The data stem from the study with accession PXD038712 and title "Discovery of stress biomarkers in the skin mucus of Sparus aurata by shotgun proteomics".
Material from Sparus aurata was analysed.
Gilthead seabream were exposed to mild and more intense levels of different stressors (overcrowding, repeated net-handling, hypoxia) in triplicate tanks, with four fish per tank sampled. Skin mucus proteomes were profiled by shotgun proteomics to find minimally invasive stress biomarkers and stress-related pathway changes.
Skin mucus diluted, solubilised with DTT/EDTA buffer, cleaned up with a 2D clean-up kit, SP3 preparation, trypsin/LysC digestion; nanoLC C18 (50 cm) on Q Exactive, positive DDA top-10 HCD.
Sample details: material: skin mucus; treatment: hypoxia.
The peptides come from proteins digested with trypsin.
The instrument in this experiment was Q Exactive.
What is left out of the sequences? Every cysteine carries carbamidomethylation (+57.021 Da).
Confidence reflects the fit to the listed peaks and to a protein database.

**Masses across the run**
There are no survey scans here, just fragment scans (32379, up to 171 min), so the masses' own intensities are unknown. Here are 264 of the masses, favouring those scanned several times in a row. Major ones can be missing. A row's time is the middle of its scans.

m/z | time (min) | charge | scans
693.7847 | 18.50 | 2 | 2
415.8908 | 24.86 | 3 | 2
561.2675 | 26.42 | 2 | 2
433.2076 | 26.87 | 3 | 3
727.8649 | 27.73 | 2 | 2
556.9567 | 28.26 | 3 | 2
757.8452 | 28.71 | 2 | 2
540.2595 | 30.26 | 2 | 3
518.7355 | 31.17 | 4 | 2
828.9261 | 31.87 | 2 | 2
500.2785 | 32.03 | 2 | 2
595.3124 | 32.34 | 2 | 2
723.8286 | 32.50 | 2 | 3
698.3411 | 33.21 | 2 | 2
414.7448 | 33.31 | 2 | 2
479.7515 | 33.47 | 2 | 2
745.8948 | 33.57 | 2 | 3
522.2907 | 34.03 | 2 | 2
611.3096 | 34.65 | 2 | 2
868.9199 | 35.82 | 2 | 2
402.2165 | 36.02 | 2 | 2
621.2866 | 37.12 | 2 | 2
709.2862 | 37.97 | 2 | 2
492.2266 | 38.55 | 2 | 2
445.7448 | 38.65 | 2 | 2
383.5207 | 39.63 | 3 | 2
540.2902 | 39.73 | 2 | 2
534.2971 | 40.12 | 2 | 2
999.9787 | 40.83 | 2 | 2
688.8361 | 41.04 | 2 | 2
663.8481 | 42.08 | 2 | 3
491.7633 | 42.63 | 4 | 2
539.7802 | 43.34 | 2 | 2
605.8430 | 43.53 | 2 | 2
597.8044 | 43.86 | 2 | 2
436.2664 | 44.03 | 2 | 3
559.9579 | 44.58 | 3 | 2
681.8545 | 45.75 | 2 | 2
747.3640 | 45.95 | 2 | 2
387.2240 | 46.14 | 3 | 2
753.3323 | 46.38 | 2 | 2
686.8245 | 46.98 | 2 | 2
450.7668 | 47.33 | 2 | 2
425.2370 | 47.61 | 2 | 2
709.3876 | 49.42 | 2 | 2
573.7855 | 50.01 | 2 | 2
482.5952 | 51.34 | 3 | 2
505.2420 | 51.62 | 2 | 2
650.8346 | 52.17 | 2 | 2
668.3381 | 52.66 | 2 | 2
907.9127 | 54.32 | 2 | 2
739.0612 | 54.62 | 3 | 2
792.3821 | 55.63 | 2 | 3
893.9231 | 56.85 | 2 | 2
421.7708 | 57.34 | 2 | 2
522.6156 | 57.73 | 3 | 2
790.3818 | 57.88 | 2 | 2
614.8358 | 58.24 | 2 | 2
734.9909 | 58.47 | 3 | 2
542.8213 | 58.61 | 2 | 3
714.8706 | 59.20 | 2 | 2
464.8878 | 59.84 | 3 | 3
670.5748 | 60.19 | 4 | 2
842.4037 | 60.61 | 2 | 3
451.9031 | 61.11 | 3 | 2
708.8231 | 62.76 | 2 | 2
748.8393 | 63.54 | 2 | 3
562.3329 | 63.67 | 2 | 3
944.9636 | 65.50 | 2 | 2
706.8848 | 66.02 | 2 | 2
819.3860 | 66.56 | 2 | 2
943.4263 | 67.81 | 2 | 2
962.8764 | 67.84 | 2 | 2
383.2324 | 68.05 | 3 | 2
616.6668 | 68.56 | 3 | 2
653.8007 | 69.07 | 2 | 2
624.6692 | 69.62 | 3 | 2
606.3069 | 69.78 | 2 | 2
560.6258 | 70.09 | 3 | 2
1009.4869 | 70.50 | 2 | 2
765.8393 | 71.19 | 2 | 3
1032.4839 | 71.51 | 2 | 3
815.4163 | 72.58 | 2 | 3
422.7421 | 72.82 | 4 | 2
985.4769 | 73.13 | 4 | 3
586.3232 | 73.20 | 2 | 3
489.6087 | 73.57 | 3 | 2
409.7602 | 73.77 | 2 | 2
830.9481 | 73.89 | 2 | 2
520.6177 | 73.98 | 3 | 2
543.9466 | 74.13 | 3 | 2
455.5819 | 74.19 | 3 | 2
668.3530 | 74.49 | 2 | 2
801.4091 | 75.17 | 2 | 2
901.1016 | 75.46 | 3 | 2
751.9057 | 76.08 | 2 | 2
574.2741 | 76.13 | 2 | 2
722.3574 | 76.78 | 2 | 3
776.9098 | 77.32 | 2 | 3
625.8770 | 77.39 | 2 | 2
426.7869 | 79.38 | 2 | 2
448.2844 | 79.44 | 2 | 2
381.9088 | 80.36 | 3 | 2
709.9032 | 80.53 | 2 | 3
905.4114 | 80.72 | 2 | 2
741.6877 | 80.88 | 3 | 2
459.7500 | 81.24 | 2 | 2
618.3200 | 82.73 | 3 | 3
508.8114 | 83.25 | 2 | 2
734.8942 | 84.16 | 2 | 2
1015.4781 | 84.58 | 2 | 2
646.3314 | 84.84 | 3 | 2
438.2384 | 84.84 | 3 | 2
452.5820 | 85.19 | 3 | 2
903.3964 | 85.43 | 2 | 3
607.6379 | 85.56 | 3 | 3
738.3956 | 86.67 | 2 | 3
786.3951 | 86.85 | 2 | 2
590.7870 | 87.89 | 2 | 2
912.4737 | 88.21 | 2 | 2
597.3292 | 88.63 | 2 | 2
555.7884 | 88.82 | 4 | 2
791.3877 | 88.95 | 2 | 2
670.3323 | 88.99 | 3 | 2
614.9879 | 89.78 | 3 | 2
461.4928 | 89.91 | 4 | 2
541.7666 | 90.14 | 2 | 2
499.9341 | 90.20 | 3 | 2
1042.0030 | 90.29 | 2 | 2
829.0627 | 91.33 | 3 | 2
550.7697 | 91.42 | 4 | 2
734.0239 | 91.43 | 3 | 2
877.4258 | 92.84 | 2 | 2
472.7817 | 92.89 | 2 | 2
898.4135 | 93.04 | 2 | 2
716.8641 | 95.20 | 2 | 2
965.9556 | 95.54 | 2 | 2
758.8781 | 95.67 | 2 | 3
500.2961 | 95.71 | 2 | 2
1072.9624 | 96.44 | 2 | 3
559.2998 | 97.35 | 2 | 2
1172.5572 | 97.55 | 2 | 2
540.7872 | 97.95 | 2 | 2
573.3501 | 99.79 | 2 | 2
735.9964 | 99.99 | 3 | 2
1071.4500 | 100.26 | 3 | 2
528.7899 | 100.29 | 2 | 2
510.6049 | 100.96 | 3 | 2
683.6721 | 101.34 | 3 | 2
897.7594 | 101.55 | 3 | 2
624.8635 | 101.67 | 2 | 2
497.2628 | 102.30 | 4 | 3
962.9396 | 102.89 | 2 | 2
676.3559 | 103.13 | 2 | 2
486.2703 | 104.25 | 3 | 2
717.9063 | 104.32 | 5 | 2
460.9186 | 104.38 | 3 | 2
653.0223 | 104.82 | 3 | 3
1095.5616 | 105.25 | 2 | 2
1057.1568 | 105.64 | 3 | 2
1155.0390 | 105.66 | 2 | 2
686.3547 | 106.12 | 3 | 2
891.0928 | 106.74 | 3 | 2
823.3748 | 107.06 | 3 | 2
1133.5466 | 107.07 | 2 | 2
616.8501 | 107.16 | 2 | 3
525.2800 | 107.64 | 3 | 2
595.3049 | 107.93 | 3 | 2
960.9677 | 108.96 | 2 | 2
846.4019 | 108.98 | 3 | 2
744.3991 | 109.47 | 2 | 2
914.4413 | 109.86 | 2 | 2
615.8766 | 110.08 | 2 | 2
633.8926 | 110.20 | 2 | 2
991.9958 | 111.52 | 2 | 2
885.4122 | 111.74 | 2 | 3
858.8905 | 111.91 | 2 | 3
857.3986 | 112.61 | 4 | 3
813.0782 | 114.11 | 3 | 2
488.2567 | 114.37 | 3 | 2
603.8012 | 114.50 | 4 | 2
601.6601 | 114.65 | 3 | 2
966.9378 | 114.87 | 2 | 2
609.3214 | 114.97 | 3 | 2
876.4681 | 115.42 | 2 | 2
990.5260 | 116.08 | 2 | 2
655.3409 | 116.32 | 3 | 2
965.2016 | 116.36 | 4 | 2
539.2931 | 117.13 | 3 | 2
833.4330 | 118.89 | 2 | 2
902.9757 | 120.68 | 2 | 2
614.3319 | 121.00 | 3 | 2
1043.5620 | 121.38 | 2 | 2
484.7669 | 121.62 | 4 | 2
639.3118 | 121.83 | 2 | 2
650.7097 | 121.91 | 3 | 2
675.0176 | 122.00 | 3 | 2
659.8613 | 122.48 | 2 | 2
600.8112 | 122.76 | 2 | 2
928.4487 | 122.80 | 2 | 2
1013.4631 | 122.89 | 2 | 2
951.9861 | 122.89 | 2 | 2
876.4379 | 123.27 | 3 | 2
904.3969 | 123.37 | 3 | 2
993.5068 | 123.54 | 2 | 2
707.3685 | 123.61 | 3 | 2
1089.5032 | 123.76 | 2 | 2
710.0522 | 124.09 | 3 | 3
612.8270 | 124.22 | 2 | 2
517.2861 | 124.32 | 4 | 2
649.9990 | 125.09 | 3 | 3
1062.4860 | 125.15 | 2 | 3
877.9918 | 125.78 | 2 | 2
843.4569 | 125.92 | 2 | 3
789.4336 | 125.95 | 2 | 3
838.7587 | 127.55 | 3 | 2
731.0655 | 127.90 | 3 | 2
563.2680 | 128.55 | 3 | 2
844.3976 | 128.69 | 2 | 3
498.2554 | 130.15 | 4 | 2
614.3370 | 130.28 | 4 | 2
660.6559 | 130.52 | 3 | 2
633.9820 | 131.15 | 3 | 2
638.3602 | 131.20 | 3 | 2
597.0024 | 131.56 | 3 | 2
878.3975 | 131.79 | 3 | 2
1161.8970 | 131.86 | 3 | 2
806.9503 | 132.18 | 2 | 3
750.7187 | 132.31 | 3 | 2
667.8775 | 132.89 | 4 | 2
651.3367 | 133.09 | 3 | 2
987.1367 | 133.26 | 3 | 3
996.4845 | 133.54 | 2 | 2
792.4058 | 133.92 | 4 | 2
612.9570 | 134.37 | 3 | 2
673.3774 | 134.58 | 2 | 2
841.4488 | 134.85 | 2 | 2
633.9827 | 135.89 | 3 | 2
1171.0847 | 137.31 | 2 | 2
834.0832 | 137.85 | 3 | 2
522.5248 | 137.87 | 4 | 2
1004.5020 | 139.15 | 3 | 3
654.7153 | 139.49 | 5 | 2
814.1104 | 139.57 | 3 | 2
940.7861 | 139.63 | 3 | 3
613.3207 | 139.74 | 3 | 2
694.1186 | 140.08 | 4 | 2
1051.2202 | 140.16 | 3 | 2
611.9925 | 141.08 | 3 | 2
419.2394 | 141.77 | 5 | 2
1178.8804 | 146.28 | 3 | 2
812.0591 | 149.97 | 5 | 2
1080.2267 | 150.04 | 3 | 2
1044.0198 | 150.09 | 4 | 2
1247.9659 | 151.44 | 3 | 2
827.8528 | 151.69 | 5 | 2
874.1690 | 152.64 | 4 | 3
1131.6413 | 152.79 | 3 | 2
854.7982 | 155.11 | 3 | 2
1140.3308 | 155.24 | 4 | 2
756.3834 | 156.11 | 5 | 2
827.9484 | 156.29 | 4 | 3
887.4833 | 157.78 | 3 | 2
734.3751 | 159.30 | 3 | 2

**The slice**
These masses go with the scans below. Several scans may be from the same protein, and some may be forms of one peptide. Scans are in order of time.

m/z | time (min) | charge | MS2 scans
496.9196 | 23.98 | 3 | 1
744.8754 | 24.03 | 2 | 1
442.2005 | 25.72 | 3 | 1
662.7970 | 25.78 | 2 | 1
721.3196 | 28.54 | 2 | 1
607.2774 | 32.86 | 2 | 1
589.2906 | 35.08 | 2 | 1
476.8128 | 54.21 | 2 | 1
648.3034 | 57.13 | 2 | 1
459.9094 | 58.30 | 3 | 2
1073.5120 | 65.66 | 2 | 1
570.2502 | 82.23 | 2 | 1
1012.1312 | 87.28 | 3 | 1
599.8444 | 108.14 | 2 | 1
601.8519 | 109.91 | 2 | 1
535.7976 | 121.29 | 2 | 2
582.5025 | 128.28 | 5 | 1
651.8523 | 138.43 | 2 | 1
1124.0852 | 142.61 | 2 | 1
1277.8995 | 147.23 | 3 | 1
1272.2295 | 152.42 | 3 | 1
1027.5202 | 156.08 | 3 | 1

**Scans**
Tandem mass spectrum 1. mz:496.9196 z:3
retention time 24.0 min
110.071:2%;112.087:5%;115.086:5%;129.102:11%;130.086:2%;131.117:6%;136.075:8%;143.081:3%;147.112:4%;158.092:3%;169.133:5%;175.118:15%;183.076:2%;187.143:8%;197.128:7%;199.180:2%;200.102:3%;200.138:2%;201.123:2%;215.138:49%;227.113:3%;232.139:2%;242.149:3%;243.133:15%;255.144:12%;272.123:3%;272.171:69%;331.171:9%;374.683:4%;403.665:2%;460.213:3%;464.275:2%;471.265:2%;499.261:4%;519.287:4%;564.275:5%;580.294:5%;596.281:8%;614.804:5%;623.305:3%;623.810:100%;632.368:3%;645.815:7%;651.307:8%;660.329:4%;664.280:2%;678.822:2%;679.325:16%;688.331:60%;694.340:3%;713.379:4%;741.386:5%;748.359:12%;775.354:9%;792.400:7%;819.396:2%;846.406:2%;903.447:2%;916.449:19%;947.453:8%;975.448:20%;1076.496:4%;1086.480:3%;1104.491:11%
Matched peaks: 175.118 = y1, 272.171 = y2, 564.275 = y4, 651.307 = y5, 748.359 = y6, 374.683 = y6++, 819.396 = y7, 916.449 = y8, 580.294 = y10++, 623.810 = y11++, 688.331 = y12++, 243.133 = b2, 741.386 = b7, 158.092 = y1-NH3, 255.144 = y2-NH3, 614.804 = y11-H2O++, 679.325 = y12-H2O++, 215.138 = a2, 331.171 = int SSR, 460.213 = int ESSR, 112.087 = imm R-NH3, 136.075 = imm Y
ID: LESSRPAPSYEPR
Reliability: 99%

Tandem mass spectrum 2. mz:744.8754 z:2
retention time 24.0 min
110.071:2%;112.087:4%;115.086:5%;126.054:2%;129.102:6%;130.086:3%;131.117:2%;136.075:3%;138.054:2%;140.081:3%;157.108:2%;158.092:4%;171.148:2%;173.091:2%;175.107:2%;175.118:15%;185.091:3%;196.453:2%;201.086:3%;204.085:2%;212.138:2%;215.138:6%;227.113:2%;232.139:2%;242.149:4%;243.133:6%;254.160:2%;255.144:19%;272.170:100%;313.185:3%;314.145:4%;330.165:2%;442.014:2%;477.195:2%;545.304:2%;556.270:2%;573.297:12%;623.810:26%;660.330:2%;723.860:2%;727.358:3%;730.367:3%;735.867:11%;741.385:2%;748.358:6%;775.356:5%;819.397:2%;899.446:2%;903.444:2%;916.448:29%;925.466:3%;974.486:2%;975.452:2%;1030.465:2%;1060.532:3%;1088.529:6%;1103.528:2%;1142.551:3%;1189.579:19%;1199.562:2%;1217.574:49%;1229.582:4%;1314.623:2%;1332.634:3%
Same neutral mass as scan 1, at another charge and at about the same time. The peaks in common include that scan's b2, b7, y1, y2, y6, y7, y8 and y11++.
Matched peaks: 175.118 = y1, 272.170 = y2, 748.358 = y6, 819.397 = y7, 916.448 = y8, 623.810 = y11++, 243.133 = b2, 330.165 = b3, 573.297 = b5, 741.385 = b7, 925.466 = b9, 1088.529 = b10, 1217.574 = b11, 1314.623 = b12, 157.108 = y1-H2O, 158.092 = y1-NH3, 254.160 = y2-H2O, 255.144 = y2-NH3, 1142.551 = y10-NH3, 1229.582 = y11-NH3, 556.270 = b5-NH3, 1199.562 = b11-H2O, 215.138 = a2, 545.304 = a5, 1060.532 = a10, 1189.579 = a11, 735.867 = parent-H2O++, 185.091 = int PS, 477.195 = int PSYE, 112.087 = imm R-NH3, 136.075 = imm Y
ID: LESSRPAPSYEPR
Reliability: 99%

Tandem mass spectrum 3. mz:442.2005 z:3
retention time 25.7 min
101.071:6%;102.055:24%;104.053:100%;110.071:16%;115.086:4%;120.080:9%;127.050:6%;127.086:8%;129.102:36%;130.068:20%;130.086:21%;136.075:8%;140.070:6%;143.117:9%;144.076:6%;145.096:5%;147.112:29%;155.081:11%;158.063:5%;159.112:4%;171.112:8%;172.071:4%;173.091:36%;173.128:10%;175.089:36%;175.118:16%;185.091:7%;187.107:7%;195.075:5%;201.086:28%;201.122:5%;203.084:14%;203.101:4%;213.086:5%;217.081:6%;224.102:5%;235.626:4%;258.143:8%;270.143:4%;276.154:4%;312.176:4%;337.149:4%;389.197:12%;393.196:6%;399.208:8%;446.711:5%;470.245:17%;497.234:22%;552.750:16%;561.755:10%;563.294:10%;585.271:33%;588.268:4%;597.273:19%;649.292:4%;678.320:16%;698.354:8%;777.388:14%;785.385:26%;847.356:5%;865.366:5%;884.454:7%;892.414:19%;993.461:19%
Matched peaks: 147.112 = y1, 276.154 = y2, 563.294 = y4, 678.320 = y5, 777.388 = y6, 389.197 = y6++, 892.414 = y7, 446.711 = y7++, 993.461 = y8, 497.234 = y8++, 561.755 = y9++, 597.273 = y10++, 203.084 = b2, 129.102 = y1-H2O, 130.086 = y1-NH3, 258.143 = y2-H2O, 130.068 = y2-NH3++, 552.750 = y9-H2O++, 588.268 = y10-H2O++, 175.089 = a2, 173.091 = int AE-CO, 201.086 = int AE, 217.081 = int TD, 102.055 = imm E, 104.053 = imm M
ID: MAETDVDRMEK
Reliability: 99%

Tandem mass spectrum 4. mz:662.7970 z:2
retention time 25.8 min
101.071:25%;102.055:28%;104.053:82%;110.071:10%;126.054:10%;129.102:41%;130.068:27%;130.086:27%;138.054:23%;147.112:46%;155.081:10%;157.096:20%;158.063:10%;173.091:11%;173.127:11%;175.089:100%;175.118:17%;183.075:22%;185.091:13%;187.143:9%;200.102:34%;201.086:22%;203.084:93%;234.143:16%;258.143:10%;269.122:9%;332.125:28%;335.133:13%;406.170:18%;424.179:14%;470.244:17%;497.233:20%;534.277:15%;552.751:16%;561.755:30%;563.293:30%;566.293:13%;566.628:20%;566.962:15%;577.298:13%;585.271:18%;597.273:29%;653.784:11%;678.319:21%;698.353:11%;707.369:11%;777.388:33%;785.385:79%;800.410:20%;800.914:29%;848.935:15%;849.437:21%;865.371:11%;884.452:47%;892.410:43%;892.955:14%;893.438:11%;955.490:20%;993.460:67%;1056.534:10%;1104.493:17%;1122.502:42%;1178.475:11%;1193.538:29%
Same neutral mass as scan 3, in a different charge state and at about the same time. Shared peaks include that scan's y4, y5, y6, y7, y8, y8++, y9++ and y10++.
Matched peaks: 147.112 = y1, 563.293 = y4, 678.319 = y5, 777.388 = y6, 892.410 = y7, 993.460 = y8, 497.233 = y8++, 1122.502 = y9, 561.755 = y9++, 1193.538 = y10, 597.273 = y10++, 203.084 = b2, 332.125 = b3, 1178.475 = b10, 129.102 = y1-H2O, 130.086 = y1-NH3, 258.143 = y2-H2O, 1104.493 = y9-H2O, 552.751 = y9-H2O++, 175.089 = a2, 653.784 = parent-H2O++, 173.091 = int AE-CO, 183.075 = int AE-H2O, 201.086 = int AE, 102.055 = imm E, 104.053 = imm M
ID: MAETDVDRMEK
Reliability: 99%

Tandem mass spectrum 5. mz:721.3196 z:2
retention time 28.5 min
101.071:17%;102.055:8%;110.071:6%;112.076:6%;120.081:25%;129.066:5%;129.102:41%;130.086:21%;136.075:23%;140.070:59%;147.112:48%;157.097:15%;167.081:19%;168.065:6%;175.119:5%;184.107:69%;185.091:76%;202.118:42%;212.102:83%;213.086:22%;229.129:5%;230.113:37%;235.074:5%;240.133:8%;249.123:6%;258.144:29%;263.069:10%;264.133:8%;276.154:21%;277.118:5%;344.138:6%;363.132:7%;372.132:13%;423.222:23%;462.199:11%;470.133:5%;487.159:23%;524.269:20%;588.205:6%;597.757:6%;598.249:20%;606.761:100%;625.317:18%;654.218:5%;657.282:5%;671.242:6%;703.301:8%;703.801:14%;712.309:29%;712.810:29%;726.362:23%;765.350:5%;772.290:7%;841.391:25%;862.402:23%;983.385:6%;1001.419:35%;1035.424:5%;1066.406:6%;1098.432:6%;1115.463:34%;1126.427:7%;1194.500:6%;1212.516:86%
Matched peaks: 147.112 = y1, 276.154 = y2, 423.222 = y3, 524.269 = y4, 625.317 = y5, 726.362 = y6, 841.391 = y7, 1001.419 = y8, 1115.463 = y9, 1212.516 = y10, 606.761 = y10++, 657.282 = y11++, 230.113 = b2, 129.102 = y1-H2O, 130.086 = y1-NH3, 258.144 = y2-H2O, 1098.432 = y9-NH3, 1194.500 = y10-H2O, 597.757 = y10-H2O++, 598.249 = y10-NH3++, 212.102 = b2-H2O, 213.086 = b2-NH3, 101.071 = a1, 202.118 = a2, 712.309 = parent-H2O++, 249.123 = int TF, 277.118 = int FE, 372.132 = int PNC, 487.159 = int PNCD, 588.205 = int PNCDT, 102.055 = imm E, 120.081 = imm F, 712.810 = parent-H2O++ M+1
ID: QTPNCDTTTFEK
Reliability: 99%

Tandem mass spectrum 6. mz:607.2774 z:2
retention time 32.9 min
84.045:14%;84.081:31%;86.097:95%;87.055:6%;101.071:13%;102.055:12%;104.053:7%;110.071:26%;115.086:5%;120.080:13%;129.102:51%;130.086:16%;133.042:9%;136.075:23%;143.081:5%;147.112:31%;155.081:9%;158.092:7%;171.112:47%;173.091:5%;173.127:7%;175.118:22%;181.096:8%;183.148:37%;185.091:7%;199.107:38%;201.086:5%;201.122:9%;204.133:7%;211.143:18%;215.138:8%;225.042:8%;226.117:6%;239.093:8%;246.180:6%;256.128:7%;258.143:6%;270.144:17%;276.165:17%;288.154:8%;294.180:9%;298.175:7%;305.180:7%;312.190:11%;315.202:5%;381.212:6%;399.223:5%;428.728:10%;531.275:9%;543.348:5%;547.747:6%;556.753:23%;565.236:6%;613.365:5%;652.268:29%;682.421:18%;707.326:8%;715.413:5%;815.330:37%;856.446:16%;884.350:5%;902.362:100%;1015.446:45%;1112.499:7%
Matched peaks: 175.118 = y1, 276.165 = y2, 565.236 = y4, 652.268 = y5, 815.330 = y6, 902.362 = y7, 1015.446 = y8, 1112.499 = y9, 556.753 = y9++, 199.107 = b2, 312.190 = b3, 399.223 = b4, 158.092 = y1-NH3, 884.350 = y7-H2O, 547.747 = y9-H2O++, 181.096 = b2-H2O, 294.180 = b3-H2O, 381.212 = b4-H2O, 171.112 = a2, 173.127 = int LS-CO, 183.148 = int PL-CO, 201.122 = int LS, 211.143 = int PL, 298.175 = int PLS, 84.045 = imm E-H2O, 86.097 = imm L/I, 102.055 = imm E, 133.042 = imm C(cam), 136.075 = imm Y
ID: TPLSYSCETR
Reliability: 99%

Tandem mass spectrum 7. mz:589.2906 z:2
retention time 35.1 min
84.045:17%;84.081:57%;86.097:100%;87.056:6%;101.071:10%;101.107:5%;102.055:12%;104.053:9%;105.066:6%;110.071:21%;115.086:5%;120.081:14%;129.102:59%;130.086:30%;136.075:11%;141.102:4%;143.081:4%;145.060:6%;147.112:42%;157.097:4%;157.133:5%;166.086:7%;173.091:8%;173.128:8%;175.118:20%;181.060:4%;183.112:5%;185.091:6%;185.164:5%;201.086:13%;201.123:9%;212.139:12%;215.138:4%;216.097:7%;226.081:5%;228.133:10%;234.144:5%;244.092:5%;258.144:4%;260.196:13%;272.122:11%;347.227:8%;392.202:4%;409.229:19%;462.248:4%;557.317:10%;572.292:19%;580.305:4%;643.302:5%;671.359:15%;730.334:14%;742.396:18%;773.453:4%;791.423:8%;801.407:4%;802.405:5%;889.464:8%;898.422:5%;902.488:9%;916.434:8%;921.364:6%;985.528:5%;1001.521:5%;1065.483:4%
Matched peaks: 175.118 = y1, 409.229 = y3, 572.292 = y4, 671.359 = y5, 742.396 = y6, 889.464 = y7, 145.060 = b2, 392.202 = y3-NH3, 110.071 = imm H, 120.081 = imm F, 136.075 = imm Y
ID: GSGSFAVYPHR
Reliability: 99%
Apparently also in the isolation window: RDIEESVSLK (2+), giving 147.112 = y1, 260.196 = y2, 347.227 = y3, 643.302 = b5, 730.334 = b6, 916.434 = b8

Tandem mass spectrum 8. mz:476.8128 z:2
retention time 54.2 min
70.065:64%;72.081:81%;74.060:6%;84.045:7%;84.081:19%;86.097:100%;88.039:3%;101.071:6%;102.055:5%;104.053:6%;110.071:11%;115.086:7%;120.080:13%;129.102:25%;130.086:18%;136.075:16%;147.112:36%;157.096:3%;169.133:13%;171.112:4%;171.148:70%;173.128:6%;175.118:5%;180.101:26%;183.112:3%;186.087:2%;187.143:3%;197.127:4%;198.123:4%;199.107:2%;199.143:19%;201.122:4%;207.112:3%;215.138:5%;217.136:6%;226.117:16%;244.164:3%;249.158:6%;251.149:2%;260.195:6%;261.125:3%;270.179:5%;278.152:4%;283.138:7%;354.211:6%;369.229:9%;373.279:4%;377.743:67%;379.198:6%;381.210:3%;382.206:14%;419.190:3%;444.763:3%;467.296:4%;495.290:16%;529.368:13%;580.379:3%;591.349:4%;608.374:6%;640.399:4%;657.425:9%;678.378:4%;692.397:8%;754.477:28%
Matched peaks: 147.112 = y1, 260.195 = y2, 373.279 = y3, 529.368 = y5, 657.425 = y6, 754.477 = y7, 377.743 = y7++, 199.143 = b2, 129.102 = y1-H2O, 130.086 = y1-NH3, 640.399 = y6-NH3, 369.229 = y7-NH3++, 171.148 = a2, 157.096 = int GV, 169.133 = int VP-CO, 186.087 = int QG, 197.127 = int VP, 198.123 = int PQ-CO, 226.117 = int PQ, 270.179 = int GVL, 283.138 = int PQG, 382.206 = int VPQG, 495.290 = int PQGVL, 608.374 = int PQGVLI, 70.065 = imm P, 72.081 = imm V, 84.045 = imm Q-NH3, 84.081 = imm K-NH3, 86.097 = imm L/I, 101.071 = imm Q
ID: VVPQGVLIK
Reliability: 99%

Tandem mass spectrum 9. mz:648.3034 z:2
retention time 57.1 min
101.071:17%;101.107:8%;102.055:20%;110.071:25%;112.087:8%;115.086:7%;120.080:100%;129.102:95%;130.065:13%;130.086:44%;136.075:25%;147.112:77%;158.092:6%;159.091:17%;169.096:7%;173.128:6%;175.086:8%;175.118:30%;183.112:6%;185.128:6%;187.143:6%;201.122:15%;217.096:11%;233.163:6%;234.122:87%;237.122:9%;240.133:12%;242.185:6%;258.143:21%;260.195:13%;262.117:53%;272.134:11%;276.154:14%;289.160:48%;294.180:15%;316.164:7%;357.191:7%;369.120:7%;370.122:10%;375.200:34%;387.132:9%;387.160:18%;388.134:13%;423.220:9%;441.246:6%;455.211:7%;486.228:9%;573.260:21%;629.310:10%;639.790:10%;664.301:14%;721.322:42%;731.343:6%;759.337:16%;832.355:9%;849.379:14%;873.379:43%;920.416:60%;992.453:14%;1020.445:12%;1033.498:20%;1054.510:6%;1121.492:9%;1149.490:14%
Matched peaks: 147.112 = y1, 276.154 = y2, 423.220 = y3, 272.134 = b2, 387.160 = b3, 486.228 = b4, 573.260 = b5, 759.337 = b6, 873.379 = b7, 1020.445 = b8, 1149.490 = b9, 129.102 = y1-H2O, 130.086 = y1-NH3, 258.143 = y2-H2O, 1121.492 = y9-H2O, 731.343 = a6, 992.453 = a8, 639.790 = parent-NH3++, 101.107 = imm K, 102.055 = imm E, 112.087 = imm R-NH3, 120.080 = imm F, 159.091 = imm W
ID: RDDVSWNFEK
Reliability: 99%

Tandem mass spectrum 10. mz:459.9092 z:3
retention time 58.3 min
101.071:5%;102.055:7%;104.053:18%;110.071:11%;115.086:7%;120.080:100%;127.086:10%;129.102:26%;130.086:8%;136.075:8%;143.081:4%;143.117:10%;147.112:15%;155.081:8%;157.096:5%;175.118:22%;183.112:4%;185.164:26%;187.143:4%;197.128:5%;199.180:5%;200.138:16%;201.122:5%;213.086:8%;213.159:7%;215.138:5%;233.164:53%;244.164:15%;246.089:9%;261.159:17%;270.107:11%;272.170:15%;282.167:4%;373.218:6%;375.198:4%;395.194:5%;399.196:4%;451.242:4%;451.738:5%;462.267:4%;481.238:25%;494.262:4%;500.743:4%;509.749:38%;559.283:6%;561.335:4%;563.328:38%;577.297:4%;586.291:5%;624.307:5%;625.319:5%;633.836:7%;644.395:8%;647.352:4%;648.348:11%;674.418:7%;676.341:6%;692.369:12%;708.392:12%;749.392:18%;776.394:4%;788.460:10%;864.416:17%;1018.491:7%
Matched peaks: 175.118 = y1, 563.328 = y4, 282.167 = y4++, 692.369 = y5, 749.392 = y6, 375.198 = y6++, 864.416 = y7, 481.238 = y8++, 1018.491 = y9, 509.749 = y9++, 559.283 = y10++, 261.159 = b2, 500.743 = y9-H2O++, 233.164 = a2, 127.086 = int GP-CO, 129.102 = int VG-CO, 155.081 = int GP, 157.096 = int VG, 185.164 = int LV-CO, 213.086 = int PD, 213.159 = int LV, 270.107 = int GPD, 102.055 = imm E, 120.080 = imm F, 136.075 = imm Y
ID: FLVGPDGEPYKR
Reliability: 99%

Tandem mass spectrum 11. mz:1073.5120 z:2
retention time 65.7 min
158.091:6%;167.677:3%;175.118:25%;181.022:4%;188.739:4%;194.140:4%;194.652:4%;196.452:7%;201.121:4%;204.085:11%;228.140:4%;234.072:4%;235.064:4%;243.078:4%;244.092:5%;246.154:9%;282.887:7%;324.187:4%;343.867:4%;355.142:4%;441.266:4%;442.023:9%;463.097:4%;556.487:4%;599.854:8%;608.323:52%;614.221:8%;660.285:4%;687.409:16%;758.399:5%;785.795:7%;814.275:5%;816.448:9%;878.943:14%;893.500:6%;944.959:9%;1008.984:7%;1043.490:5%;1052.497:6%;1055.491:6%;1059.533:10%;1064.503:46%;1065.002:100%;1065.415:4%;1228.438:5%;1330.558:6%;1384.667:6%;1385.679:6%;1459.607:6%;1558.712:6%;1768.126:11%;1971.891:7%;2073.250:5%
Matched peaks: 175.118 = y1, 246.154 = y2, 687.409 = y6, 816.448 = y7, 1059.533 = y9, 608.323 = y10++, 878.943 = y15++, 1008.984 = y17++, 1330.558 = b11, 1459.607 = b12, 1971.891 = b17, 158.091 = y1-NH3, 1384.667 = y12-NH3, 243.078 = b2-H2O, 614.221 = b5-H2O, 1064.503 = parent-H2O++, 201.121 = int SL, 244.092 = int EN, 1065.002 = parent-H2O++ M+1, 1385.679 = y12-NH3 M+1
ID: EMENQLADRNEESLQLAR
Reliability: 90%

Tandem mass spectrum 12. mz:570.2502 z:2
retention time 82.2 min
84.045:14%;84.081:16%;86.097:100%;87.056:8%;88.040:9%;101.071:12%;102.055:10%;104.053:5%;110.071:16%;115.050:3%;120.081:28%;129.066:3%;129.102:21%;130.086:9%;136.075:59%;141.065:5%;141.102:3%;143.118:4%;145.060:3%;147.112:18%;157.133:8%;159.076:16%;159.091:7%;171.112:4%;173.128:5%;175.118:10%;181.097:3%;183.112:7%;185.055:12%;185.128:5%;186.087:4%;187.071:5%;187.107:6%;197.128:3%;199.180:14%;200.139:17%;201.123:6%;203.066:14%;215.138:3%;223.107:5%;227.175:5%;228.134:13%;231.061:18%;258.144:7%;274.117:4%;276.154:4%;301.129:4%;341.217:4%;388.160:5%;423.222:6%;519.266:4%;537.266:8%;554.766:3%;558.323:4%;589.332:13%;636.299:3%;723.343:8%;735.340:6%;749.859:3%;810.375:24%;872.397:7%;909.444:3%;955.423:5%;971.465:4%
Compared with scan 9, the neutral mass is about 156.11 Da lighter. Recurring here: scan 9's y1, y2 and y3. Shifted by that mass: that scan's b3 to 231.061 (b2 here).
Matched peaks: 147.112 = y1, 276.154 = y2, 423.222 = y3, 537.266 = y4, 723.343 = y5, 810.375 = y6, 909.444 = y7, 231.061 = b2, 129.102 = y1-H2O, 130.086 = y1-NH3, 258.144 = y2-H2O, 88.040 = a1, 203.066 = a2, 388.160 = int SWN, 84.045 = imm E-H2O, 84.081 = imm K-NH3, 87.056 = imm N, 102.055 = imm E, 120.081 = imm F, 159.091 = imm W
ID: DDVSWNFEK
Reliability: 90%

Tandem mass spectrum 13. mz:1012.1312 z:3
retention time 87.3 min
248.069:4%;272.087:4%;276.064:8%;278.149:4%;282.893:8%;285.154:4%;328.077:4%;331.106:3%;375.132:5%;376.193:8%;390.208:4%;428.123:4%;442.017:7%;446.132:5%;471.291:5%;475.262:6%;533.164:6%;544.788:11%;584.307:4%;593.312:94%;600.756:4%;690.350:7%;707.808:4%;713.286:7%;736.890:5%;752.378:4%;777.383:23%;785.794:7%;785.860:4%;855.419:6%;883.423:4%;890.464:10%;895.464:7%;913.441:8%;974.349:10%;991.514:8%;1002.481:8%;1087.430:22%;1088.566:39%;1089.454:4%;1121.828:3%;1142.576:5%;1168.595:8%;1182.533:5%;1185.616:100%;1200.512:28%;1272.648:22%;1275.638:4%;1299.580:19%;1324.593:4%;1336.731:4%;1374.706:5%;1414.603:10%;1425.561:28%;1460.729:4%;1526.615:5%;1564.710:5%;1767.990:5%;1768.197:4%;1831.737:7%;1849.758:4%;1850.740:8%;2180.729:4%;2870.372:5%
Matched peaks: 376.193 = y3, 475.262 = y4, 690.350 = y6, 777.383 = y7, 890.464 = y8, 991.514 = y9, 1088.566 = y10, 544.788 = y10++, 1185.616 = y11, 593.312 = y11++, 1272.648 = y12, 1460.729 = y14, 974.349 = b9, 1087.430 = b10, 1200.512 = b11, 600.756 = b11++, 1299.580 = b12, 1414.603 = b13, 707.808 = b13++, 1849.758 = b17, 1168.595 = y11-NH3, 584.307 = y11-H2O++, 1831.737 = b17-H2O, 248.069 = int CS, 276.064 = int DC, 375.132 = int VDC
ID: AMSEDTHSDLIVDCSTSPPTLSNTVSNR
Reliability: 99%

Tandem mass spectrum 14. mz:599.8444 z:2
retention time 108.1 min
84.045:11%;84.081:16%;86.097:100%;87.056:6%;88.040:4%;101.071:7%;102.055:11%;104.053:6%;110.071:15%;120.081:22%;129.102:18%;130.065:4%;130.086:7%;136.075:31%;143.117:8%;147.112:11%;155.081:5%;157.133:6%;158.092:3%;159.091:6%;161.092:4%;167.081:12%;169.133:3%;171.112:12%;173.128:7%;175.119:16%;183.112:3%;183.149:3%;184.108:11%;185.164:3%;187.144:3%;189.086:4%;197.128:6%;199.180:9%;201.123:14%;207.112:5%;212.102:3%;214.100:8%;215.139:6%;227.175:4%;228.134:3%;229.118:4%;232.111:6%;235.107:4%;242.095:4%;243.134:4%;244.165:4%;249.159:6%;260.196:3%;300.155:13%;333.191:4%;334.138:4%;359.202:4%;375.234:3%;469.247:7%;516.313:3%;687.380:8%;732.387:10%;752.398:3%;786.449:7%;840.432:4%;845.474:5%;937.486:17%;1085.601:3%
Matched peaks: 147.112 = y1, 333.191 = y2, 687.380 = y6, 786.449 = y7, 1085.601 = y10, 171.112 = b2, 300.155 = b3, 129.102 = y1-H2O, 130.086 = y1-NH3, 143.117 = a2, 84.045 = imm E-H2O, 84.081 = imm K-NH3, 86.097 = imm L/I, 102.055 = imm E, 159.091 = imm W
ID: LGEIVSPGLWK
Reliability: 99%

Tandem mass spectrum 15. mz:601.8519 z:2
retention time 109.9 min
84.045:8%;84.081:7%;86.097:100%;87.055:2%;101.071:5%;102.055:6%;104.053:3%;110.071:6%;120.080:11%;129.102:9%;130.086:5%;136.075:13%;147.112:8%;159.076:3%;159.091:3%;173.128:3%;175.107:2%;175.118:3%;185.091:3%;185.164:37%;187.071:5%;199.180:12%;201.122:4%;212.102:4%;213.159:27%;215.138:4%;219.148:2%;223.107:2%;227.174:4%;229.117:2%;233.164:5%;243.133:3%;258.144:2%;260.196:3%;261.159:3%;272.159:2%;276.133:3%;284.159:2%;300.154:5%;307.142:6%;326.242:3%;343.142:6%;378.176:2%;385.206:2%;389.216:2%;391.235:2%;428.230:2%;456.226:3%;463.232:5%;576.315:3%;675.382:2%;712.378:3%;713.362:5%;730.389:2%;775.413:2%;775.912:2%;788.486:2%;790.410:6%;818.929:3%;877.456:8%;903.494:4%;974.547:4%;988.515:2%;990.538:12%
Matched peaks: 147.112 = y1, 260.196 = y2, 391.235 = y3, 730.389 = y6, 877.456 = y7, 990.538 = y8, 213.159 = b2, 326.242 = b3, 129.102 = y1-H2O, 130.086 = y1-NH3, 713.362 = y6-NH3, 185.164 = a2, 212.102 = int PN, 233.164 = int IF-CO, 261.159 = int IF, 276.133 = int FQ, 343.142 = int PNM, 389.216 = int IFQ, 456.226 = int PNML, 84.045 = imm Q-NH3, 84.081 = imm K-NH3, 86.097 = imm L/I, 87.055 = imm N, 101.071 = imm Q, 104.053 = imm M, 120.080 = imm F
ID: IVIFQPNMLK
Reliability: 99%

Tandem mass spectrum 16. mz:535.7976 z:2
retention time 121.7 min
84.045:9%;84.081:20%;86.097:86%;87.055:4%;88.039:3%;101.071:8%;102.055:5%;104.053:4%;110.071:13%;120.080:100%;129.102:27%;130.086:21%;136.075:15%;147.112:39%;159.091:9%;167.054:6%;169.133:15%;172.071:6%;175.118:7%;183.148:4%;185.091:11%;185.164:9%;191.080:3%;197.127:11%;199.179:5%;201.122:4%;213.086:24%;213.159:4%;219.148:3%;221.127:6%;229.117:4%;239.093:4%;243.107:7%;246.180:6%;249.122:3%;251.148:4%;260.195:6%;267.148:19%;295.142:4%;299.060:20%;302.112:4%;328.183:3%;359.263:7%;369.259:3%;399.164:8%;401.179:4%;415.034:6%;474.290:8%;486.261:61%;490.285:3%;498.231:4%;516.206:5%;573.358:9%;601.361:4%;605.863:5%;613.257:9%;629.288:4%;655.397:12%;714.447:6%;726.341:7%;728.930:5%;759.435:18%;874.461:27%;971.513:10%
Matched peaks: 147.112 = y1, 246.180 = y2, 359.263 = y3, 474.290 = y4, 573.358 = y5, 759.435 = y6, 874.461 = y7, 971.513 = y8, 486.261 = y8++, 197.127 = b2, 498.231 = b4, 129.102 = y1-H2O, 130.086 = y1-NH3, 169.133 = a2, 185.091 = int PD-CO, 185.164 = int LV-CO, 201.122 = int DL-CO, 213.086 = int PD, 213.159 = int LV, 229.117 = int DL, 302.112 = int DW, 328.183 = int VDL, 399.164 = int PDW, 401.179 = int DWV, 516.206 = int DWVD, 613.257 = int PDWVD, 726.341 = int PDWVDL, 84.081 = imm K-NH3, 86.097 = imm L/I, 88.039 = imm D, 159.091 = imm W
ID: VPDWVDLVK
Reliability: 99%

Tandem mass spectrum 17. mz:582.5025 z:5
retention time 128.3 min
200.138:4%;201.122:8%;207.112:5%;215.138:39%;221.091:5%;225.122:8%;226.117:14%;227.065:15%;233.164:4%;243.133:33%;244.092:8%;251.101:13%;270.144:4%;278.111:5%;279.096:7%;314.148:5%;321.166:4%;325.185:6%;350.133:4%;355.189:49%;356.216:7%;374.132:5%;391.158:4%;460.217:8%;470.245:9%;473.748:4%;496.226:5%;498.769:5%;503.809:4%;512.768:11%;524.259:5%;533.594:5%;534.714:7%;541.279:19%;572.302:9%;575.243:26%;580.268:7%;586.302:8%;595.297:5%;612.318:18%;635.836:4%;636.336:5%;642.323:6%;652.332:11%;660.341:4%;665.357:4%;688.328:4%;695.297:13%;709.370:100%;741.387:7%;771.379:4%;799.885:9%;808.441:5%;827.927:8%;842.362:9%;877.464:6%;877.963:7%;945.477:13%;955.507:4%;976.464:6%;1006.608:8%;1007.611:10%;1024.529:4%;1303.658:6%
Matched peaks: 470.245 = y4, 541.279 = y5, 612.318 = y6, 709.370 = y7, 355.189 = y7++, 808.441 = y8, 955.507 = y9, 1303.658 = y13, 652.332 = y13++, 771.379 = y15++, 827.927 = y16++, 877.464 = y17++, 660.341 = y19+++, 243.133 = b2, 356.216 = b3, 524.259 = y5-NH3, 595.297 = y6-NH3, 225.122 = b2-H2O, 215.138 = a2, 226.117 = int PQ, 244.092 = int QD, 325.185 = int PQV, 391.158 = int FQD, 460.217 = int PSFQ, 496.226 = int PGGHF, 575.243 = int PSFQD, 877.963 = y17++ M+1
ID: ELLPSFQDPQVLTHPGGHFVPAASAHR
Reliability: 99%

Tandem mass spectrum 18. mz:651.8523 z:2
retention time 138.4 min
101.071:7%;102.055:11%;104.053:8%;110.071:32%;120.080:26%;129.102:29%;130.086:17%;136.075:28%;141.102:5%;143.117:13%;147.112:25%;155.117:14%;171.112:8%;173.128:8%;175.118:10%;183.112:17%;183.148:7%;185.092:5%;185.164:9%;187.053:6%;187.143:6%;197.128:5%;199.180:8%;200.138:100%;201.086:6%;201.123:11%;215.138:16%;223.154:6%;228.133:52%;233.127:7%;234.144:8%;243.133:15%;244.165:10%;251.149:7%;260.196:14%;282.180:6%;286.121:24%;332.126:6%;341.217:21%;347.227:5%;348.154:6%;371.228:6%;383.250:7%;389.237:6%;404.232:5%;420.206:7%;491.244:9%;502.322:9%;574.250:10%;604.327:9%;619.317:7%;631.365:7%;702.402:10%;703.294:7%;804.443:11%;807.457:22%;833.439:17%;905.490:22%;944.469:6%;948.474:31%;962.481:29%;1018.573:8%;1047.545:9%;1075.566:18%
Matched peaks: 147.112 = y1, 260.196 = y2, 389.237 = y3, 502.322 = y4, 631.365 = y5, 702.402 = y6, 833.439 = y7, 962.481 = y8, 1075.566 = y9, 228.133 = b2, 341.217 = b3, 129.102 = y1-H2O, 130.086 = y1-NH3, 371.228 = y3-H2O, 944.469 = y8-H2O, 200.138 = a2, 332.126 = int EMA, 102.055 = imm E, 104.053 = imm M
ID: NLIEMAELEIK
Reliability: 99%

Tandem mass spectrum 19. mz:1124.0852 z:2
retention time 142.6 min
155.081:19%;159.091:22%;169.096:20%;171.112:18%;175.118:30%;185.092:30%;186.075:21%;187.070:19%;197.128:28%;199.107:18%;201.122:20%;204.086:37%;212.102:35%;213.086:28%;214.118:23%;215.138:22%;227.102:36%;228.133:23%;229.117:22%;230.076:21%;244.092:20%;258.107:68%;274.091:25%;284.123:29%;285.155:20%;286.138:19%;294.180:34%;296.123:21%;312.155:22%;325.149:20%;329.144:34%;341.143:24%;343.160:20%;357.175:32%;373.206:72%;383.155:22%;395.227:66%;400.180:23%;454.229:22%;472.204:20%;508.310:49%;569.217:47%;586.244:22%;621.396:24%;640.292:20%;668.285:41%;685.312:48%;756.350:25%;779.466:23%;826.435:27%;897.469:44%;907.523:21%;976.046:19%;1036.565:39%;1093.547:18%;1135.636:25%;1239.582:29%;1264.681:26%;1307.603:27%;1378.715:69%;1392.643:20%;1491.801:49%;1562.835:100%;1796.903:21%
Matched peaks: 294.180 = y2, 395.227 = y3, 508.310 = y4, 621.396 = y5, 779.466 = y7, 907.523 = y8, 1036.565 = y9, 1135.636 = y10, 1264.681 = y11, 1378.715 = y12, 1491.801 = y13, 1562.835 = y14, 258.107 = b3, 357.175 = b4, 472.204 = b5, 586.244 = b6, 685.312 = b7, 756.350 = b8, 569.217 = b6-NH3, 668.285 = b7-NH3, 171.112 = int VA, 187.070 = int GE, 197.128 = int IT-H2O, 201.122 = int EV-CO, 214.118 = int NV, 215.138 = int IT, 228.133 = int LN, 229.117 = int EV, 230.076 = int DN, 244.092 = int NE, 285.155 = int NVA, 286.138 = int GEV, 325.149 = int NEV-H2O, 329.144 = int VDN, 343.160 = int NEV, 400.180 = int DNVA
ID: AGEVDNVALNEVEQSAIITFK
Reliability: 90%

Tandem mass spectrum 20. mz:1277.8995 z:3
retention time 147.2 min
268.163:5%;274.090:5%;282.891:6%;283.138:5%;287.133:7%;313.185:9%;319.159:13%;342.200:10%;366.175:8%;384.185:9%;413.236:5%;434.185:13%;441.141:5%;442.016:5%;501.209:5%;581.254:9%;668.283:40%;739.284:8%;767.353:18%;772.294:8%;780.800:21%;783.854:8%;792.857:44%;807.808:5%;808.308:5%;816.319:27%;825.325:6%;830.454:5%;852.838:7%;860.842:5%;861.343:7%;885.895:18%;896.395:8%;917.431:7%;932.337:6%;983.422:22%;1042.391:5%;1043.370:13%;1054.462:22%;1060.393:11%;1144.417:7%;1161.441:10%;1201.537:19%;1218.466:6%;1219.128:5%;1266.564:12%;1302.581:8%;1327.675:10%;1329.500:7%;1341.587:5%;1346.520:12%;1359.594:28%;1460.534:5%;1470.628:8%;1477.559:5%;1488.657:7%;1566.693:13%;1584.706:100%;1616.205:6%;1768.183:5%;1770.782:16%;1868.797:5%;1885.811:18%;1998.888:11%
Matched peaks: 319.159 = y3, 434.185 = y4, 581.254 = y5, 668.283 = y6, 767.353 = y7, 896.395 = y8, 983.422 = y9, 1054.462 = y10, 1201.537 = y11, 1302.581 = y12, 1359.594 = y13, 1584.706 = y15, 792.857 = y15++, 1770.782 = y16, 885.895 = y16++, 1885.811 = y17, 1998.888 = y18, 313.185 = b3, 932.337 = b8, 1060.393 = b9, 1161.441 = b10, 1218.466 = b11, 1346.520 = b12, 1477.559 = b13, 1341.587 = y13-H2O, 1470.628 = y14-NH3, 1566.693 = y15-H2O, 783.854 = y15-H2O++, 1868.797 = y17-NH3, 1042.391 = b9-H2O, 1043.370 = b9-NH3, 1144.417 = b10-NH3, 1329.500 = b12-NH3, 1460.534 = b13-NH3, 283.138 = int PQG, 287.133 = int QTG, 342.200 = int LLD, 384.185 = int PQGT, 413.236 = int ALLD
ID: QAIDDDCNQTGQMTAALLDWPQGTFASEVSFDGDK
Reliability: 99%

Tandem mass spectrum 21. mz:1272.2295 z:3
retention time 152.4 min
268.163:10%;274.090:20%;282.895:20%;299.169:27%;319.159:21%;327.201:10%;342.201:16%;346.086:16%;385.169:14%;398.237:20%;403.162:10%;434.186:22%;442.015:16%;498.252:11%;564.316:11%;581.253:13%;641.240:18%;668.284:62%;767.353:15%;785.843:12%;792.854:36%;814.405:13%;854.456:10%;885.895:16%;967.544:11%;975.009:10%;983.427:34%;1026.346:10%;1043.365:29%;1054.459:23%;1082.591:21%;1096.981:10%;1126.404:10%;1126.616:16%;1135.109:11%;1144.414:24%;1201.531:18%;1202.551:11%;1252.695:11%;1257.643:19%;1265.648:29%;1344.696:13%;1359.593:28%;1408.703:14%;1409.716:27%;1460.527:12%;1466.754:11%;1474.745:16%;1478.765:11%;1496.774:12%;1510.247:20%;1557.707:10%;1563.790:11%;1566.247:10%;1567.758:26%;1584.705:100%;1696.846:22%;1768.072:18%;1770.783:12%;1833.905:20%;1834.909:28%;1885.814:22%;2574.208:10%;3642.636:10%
Relative to scan 20, the neutral mass is about 17.01 Da lighter. The peaks in common include scan 20's y10, y11, y13, y15, y15++, y16, y16++ and y17. Moved by the same mass: that scan's b9 to 1043.365, b10 to 1144.414, b13 to 1460.527.
Matched peaks: 319.159 = y3, 434.186 = y4, 581.253 = y5, 668.284 = y6, 767.353 = y7, 983.427 = y9, 1054.459 = y10, 1201.531 = y11, 1359.593 = y13, 1584.705 = y15, 792.854 = y15++, 1770.783 = y16, 885.895 = y16++, 1885.814 = y17, 641.240 = b6, 1043.365 = b9, 1144.414 = b10, 1460.527 = b13, 1026.346 = b9-NH3, 1126.404 = b10-H2O, 268.163 = a3, 342.201 = int LLD, 346.086 = int DDD
ID: [Gln->pyro-Glu]-QAIDDDCNQTGQMTAALLDWPQGTFASEVSFDGDK
Reliability: 90%

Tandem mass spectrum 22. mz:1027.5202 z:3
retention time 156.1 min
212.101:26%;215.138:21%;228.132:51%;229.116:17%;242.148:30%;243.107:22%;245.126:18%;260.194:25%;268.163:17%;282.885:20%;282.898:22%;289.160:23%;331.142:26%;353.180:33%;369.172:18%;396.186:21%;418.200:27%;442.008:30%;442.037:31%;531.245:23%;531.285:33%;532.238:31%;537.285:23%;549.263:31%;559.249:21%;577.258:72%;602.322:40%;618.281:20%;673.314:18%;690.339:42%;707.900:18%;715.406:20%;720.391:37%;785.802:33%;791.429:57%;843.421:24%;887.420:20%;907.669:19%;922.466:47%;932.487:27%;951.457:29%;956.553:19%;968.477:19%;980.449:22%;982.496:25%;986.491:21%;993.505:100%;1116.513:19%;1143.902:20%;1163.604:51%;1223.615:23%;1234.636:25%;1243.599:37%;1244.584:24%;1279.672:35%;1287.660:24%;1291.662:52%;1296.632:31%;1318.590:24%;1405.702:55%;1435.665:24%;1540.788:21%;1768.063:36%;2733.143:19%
Matched peaks: 260.194 = y2, 720.391 = y6, 791.429 = y7, 922.466 = y8, 993.505 = y9, 1163.604 = y11, 1234.636 = y12, 1291.662 = y13, 1405.702 = y14, 577.258 = b5, 690.339 = b6, 602.322 = y5-NH3, 396.186 = b4-H2O, 559.249 = b5-H2O, 673.314 = b6-NH3, 843.421 = b8-NH3, 1116.513 = b11-NH3, 549.263 = a5, 242.148 = int AGL, 243.107 = int NGA, 331.142 = int IGC
ID: ADLNYIGLDGTIGCLVNGAGLAMATMDIIK
Reliability: 90%

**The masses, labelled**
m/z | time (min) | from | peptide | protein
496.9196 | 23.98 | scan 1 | LESSRPAPSYEPR | Complement C3-like (A0A671YQN5)
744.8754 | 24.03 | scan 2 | LESSRPAPSYEPR | Complement C3-like (A0A671YQN5)
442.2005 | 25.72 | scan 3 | MAETDVDRMEK | Lysozyme g (A0A671VMJ2)
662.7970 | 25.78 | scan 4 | MAETDVDRMEK | Lysozyme g (A0A671VMJ2)
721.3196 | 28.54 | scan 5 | QTPNCDTTTFEK | Complement C3-like (A0A671YQN5)
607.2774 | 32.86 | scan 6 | TPLSYSCETR | Complement C3-like (A0A671YQN5)
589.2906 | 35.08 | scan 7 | GSGSFAVYPHR | Complement C3-like (A0A671YQN5)
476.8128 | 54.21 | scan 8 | VVPQGVLIK | Complement C3-like (A0A671YQN5)
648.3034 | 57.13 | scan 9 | RDDVSWNFEK | Uncharacterized protein (A0ACD6B6X9)
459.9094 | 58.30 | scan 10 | FLVGPDGEPYKR | Uncharacterized protein (A0ACD6B6X9)
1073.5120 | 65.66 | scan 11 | EMENQLADRNEESLQLAR | Complement C3-like (A0A671YQN5)
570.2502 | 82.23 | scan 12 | DDVSWNFEK | Uncharacterized protein (A0ACD6B6X9)
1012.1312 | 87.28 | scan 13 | AMSEDTHSDLIVDCSTSPPTLSNTVSNR | C17orf75
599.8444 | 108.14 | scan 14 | LGEIVSPGLWK | Complement C3-like (A0A671YQN5)
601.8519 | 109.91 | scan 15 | IVIFQPNMLK | a variant or close relative of parp14rs1
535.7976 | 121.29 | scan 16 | VPDWVDLVK | rps19
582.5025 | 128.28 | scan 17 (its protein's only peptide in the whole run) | ELLPSFQDPQVLTHPGGHFVPAASAHR | OVCA2 (rests on one peptide)
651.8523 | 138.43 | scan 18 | NLIEMAELEIK | SNX5
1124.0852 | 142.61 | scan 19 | AGEVDNVALNEVEQSAIITFK | parp14rs1
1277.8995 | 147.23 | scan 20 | QAIDDDCNQTGQMTAALLDWPQGTFASEVSFDGDK | ETFB
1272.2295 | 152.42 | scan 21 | [Gln->pyro-Glu]-QAIDDDCNQTGQMTAALLDWPQGTFASEVSFDGDK | ETFB
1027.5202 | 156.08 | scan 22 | ADLNYIGLDGTIGCLVNGAGLAMATMDIIK | SUCLA2

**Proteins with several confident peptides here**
- Scans 1, 2, 5, 6, 7, 8, 11 and 14: 7 peptides of Complement C3-like (LOC115582874, A0A671YQN5). These scans cover residues 202-212, 558-570, 695-704, 724-741, 778-789, 928-936 and 1060-1070 of its 1660 residues.
- Scans 9, 10 and 12: 3 peptides of Uncharacterized protein (A0ACD6B6X9). These scans cover residues 148-169 of its 191 residues.
- Scans 15 and 19: 2 peptides of Poly [ADP-ribose] polymerase (parp14rs1, A0A671VZ19) or of its close relatives.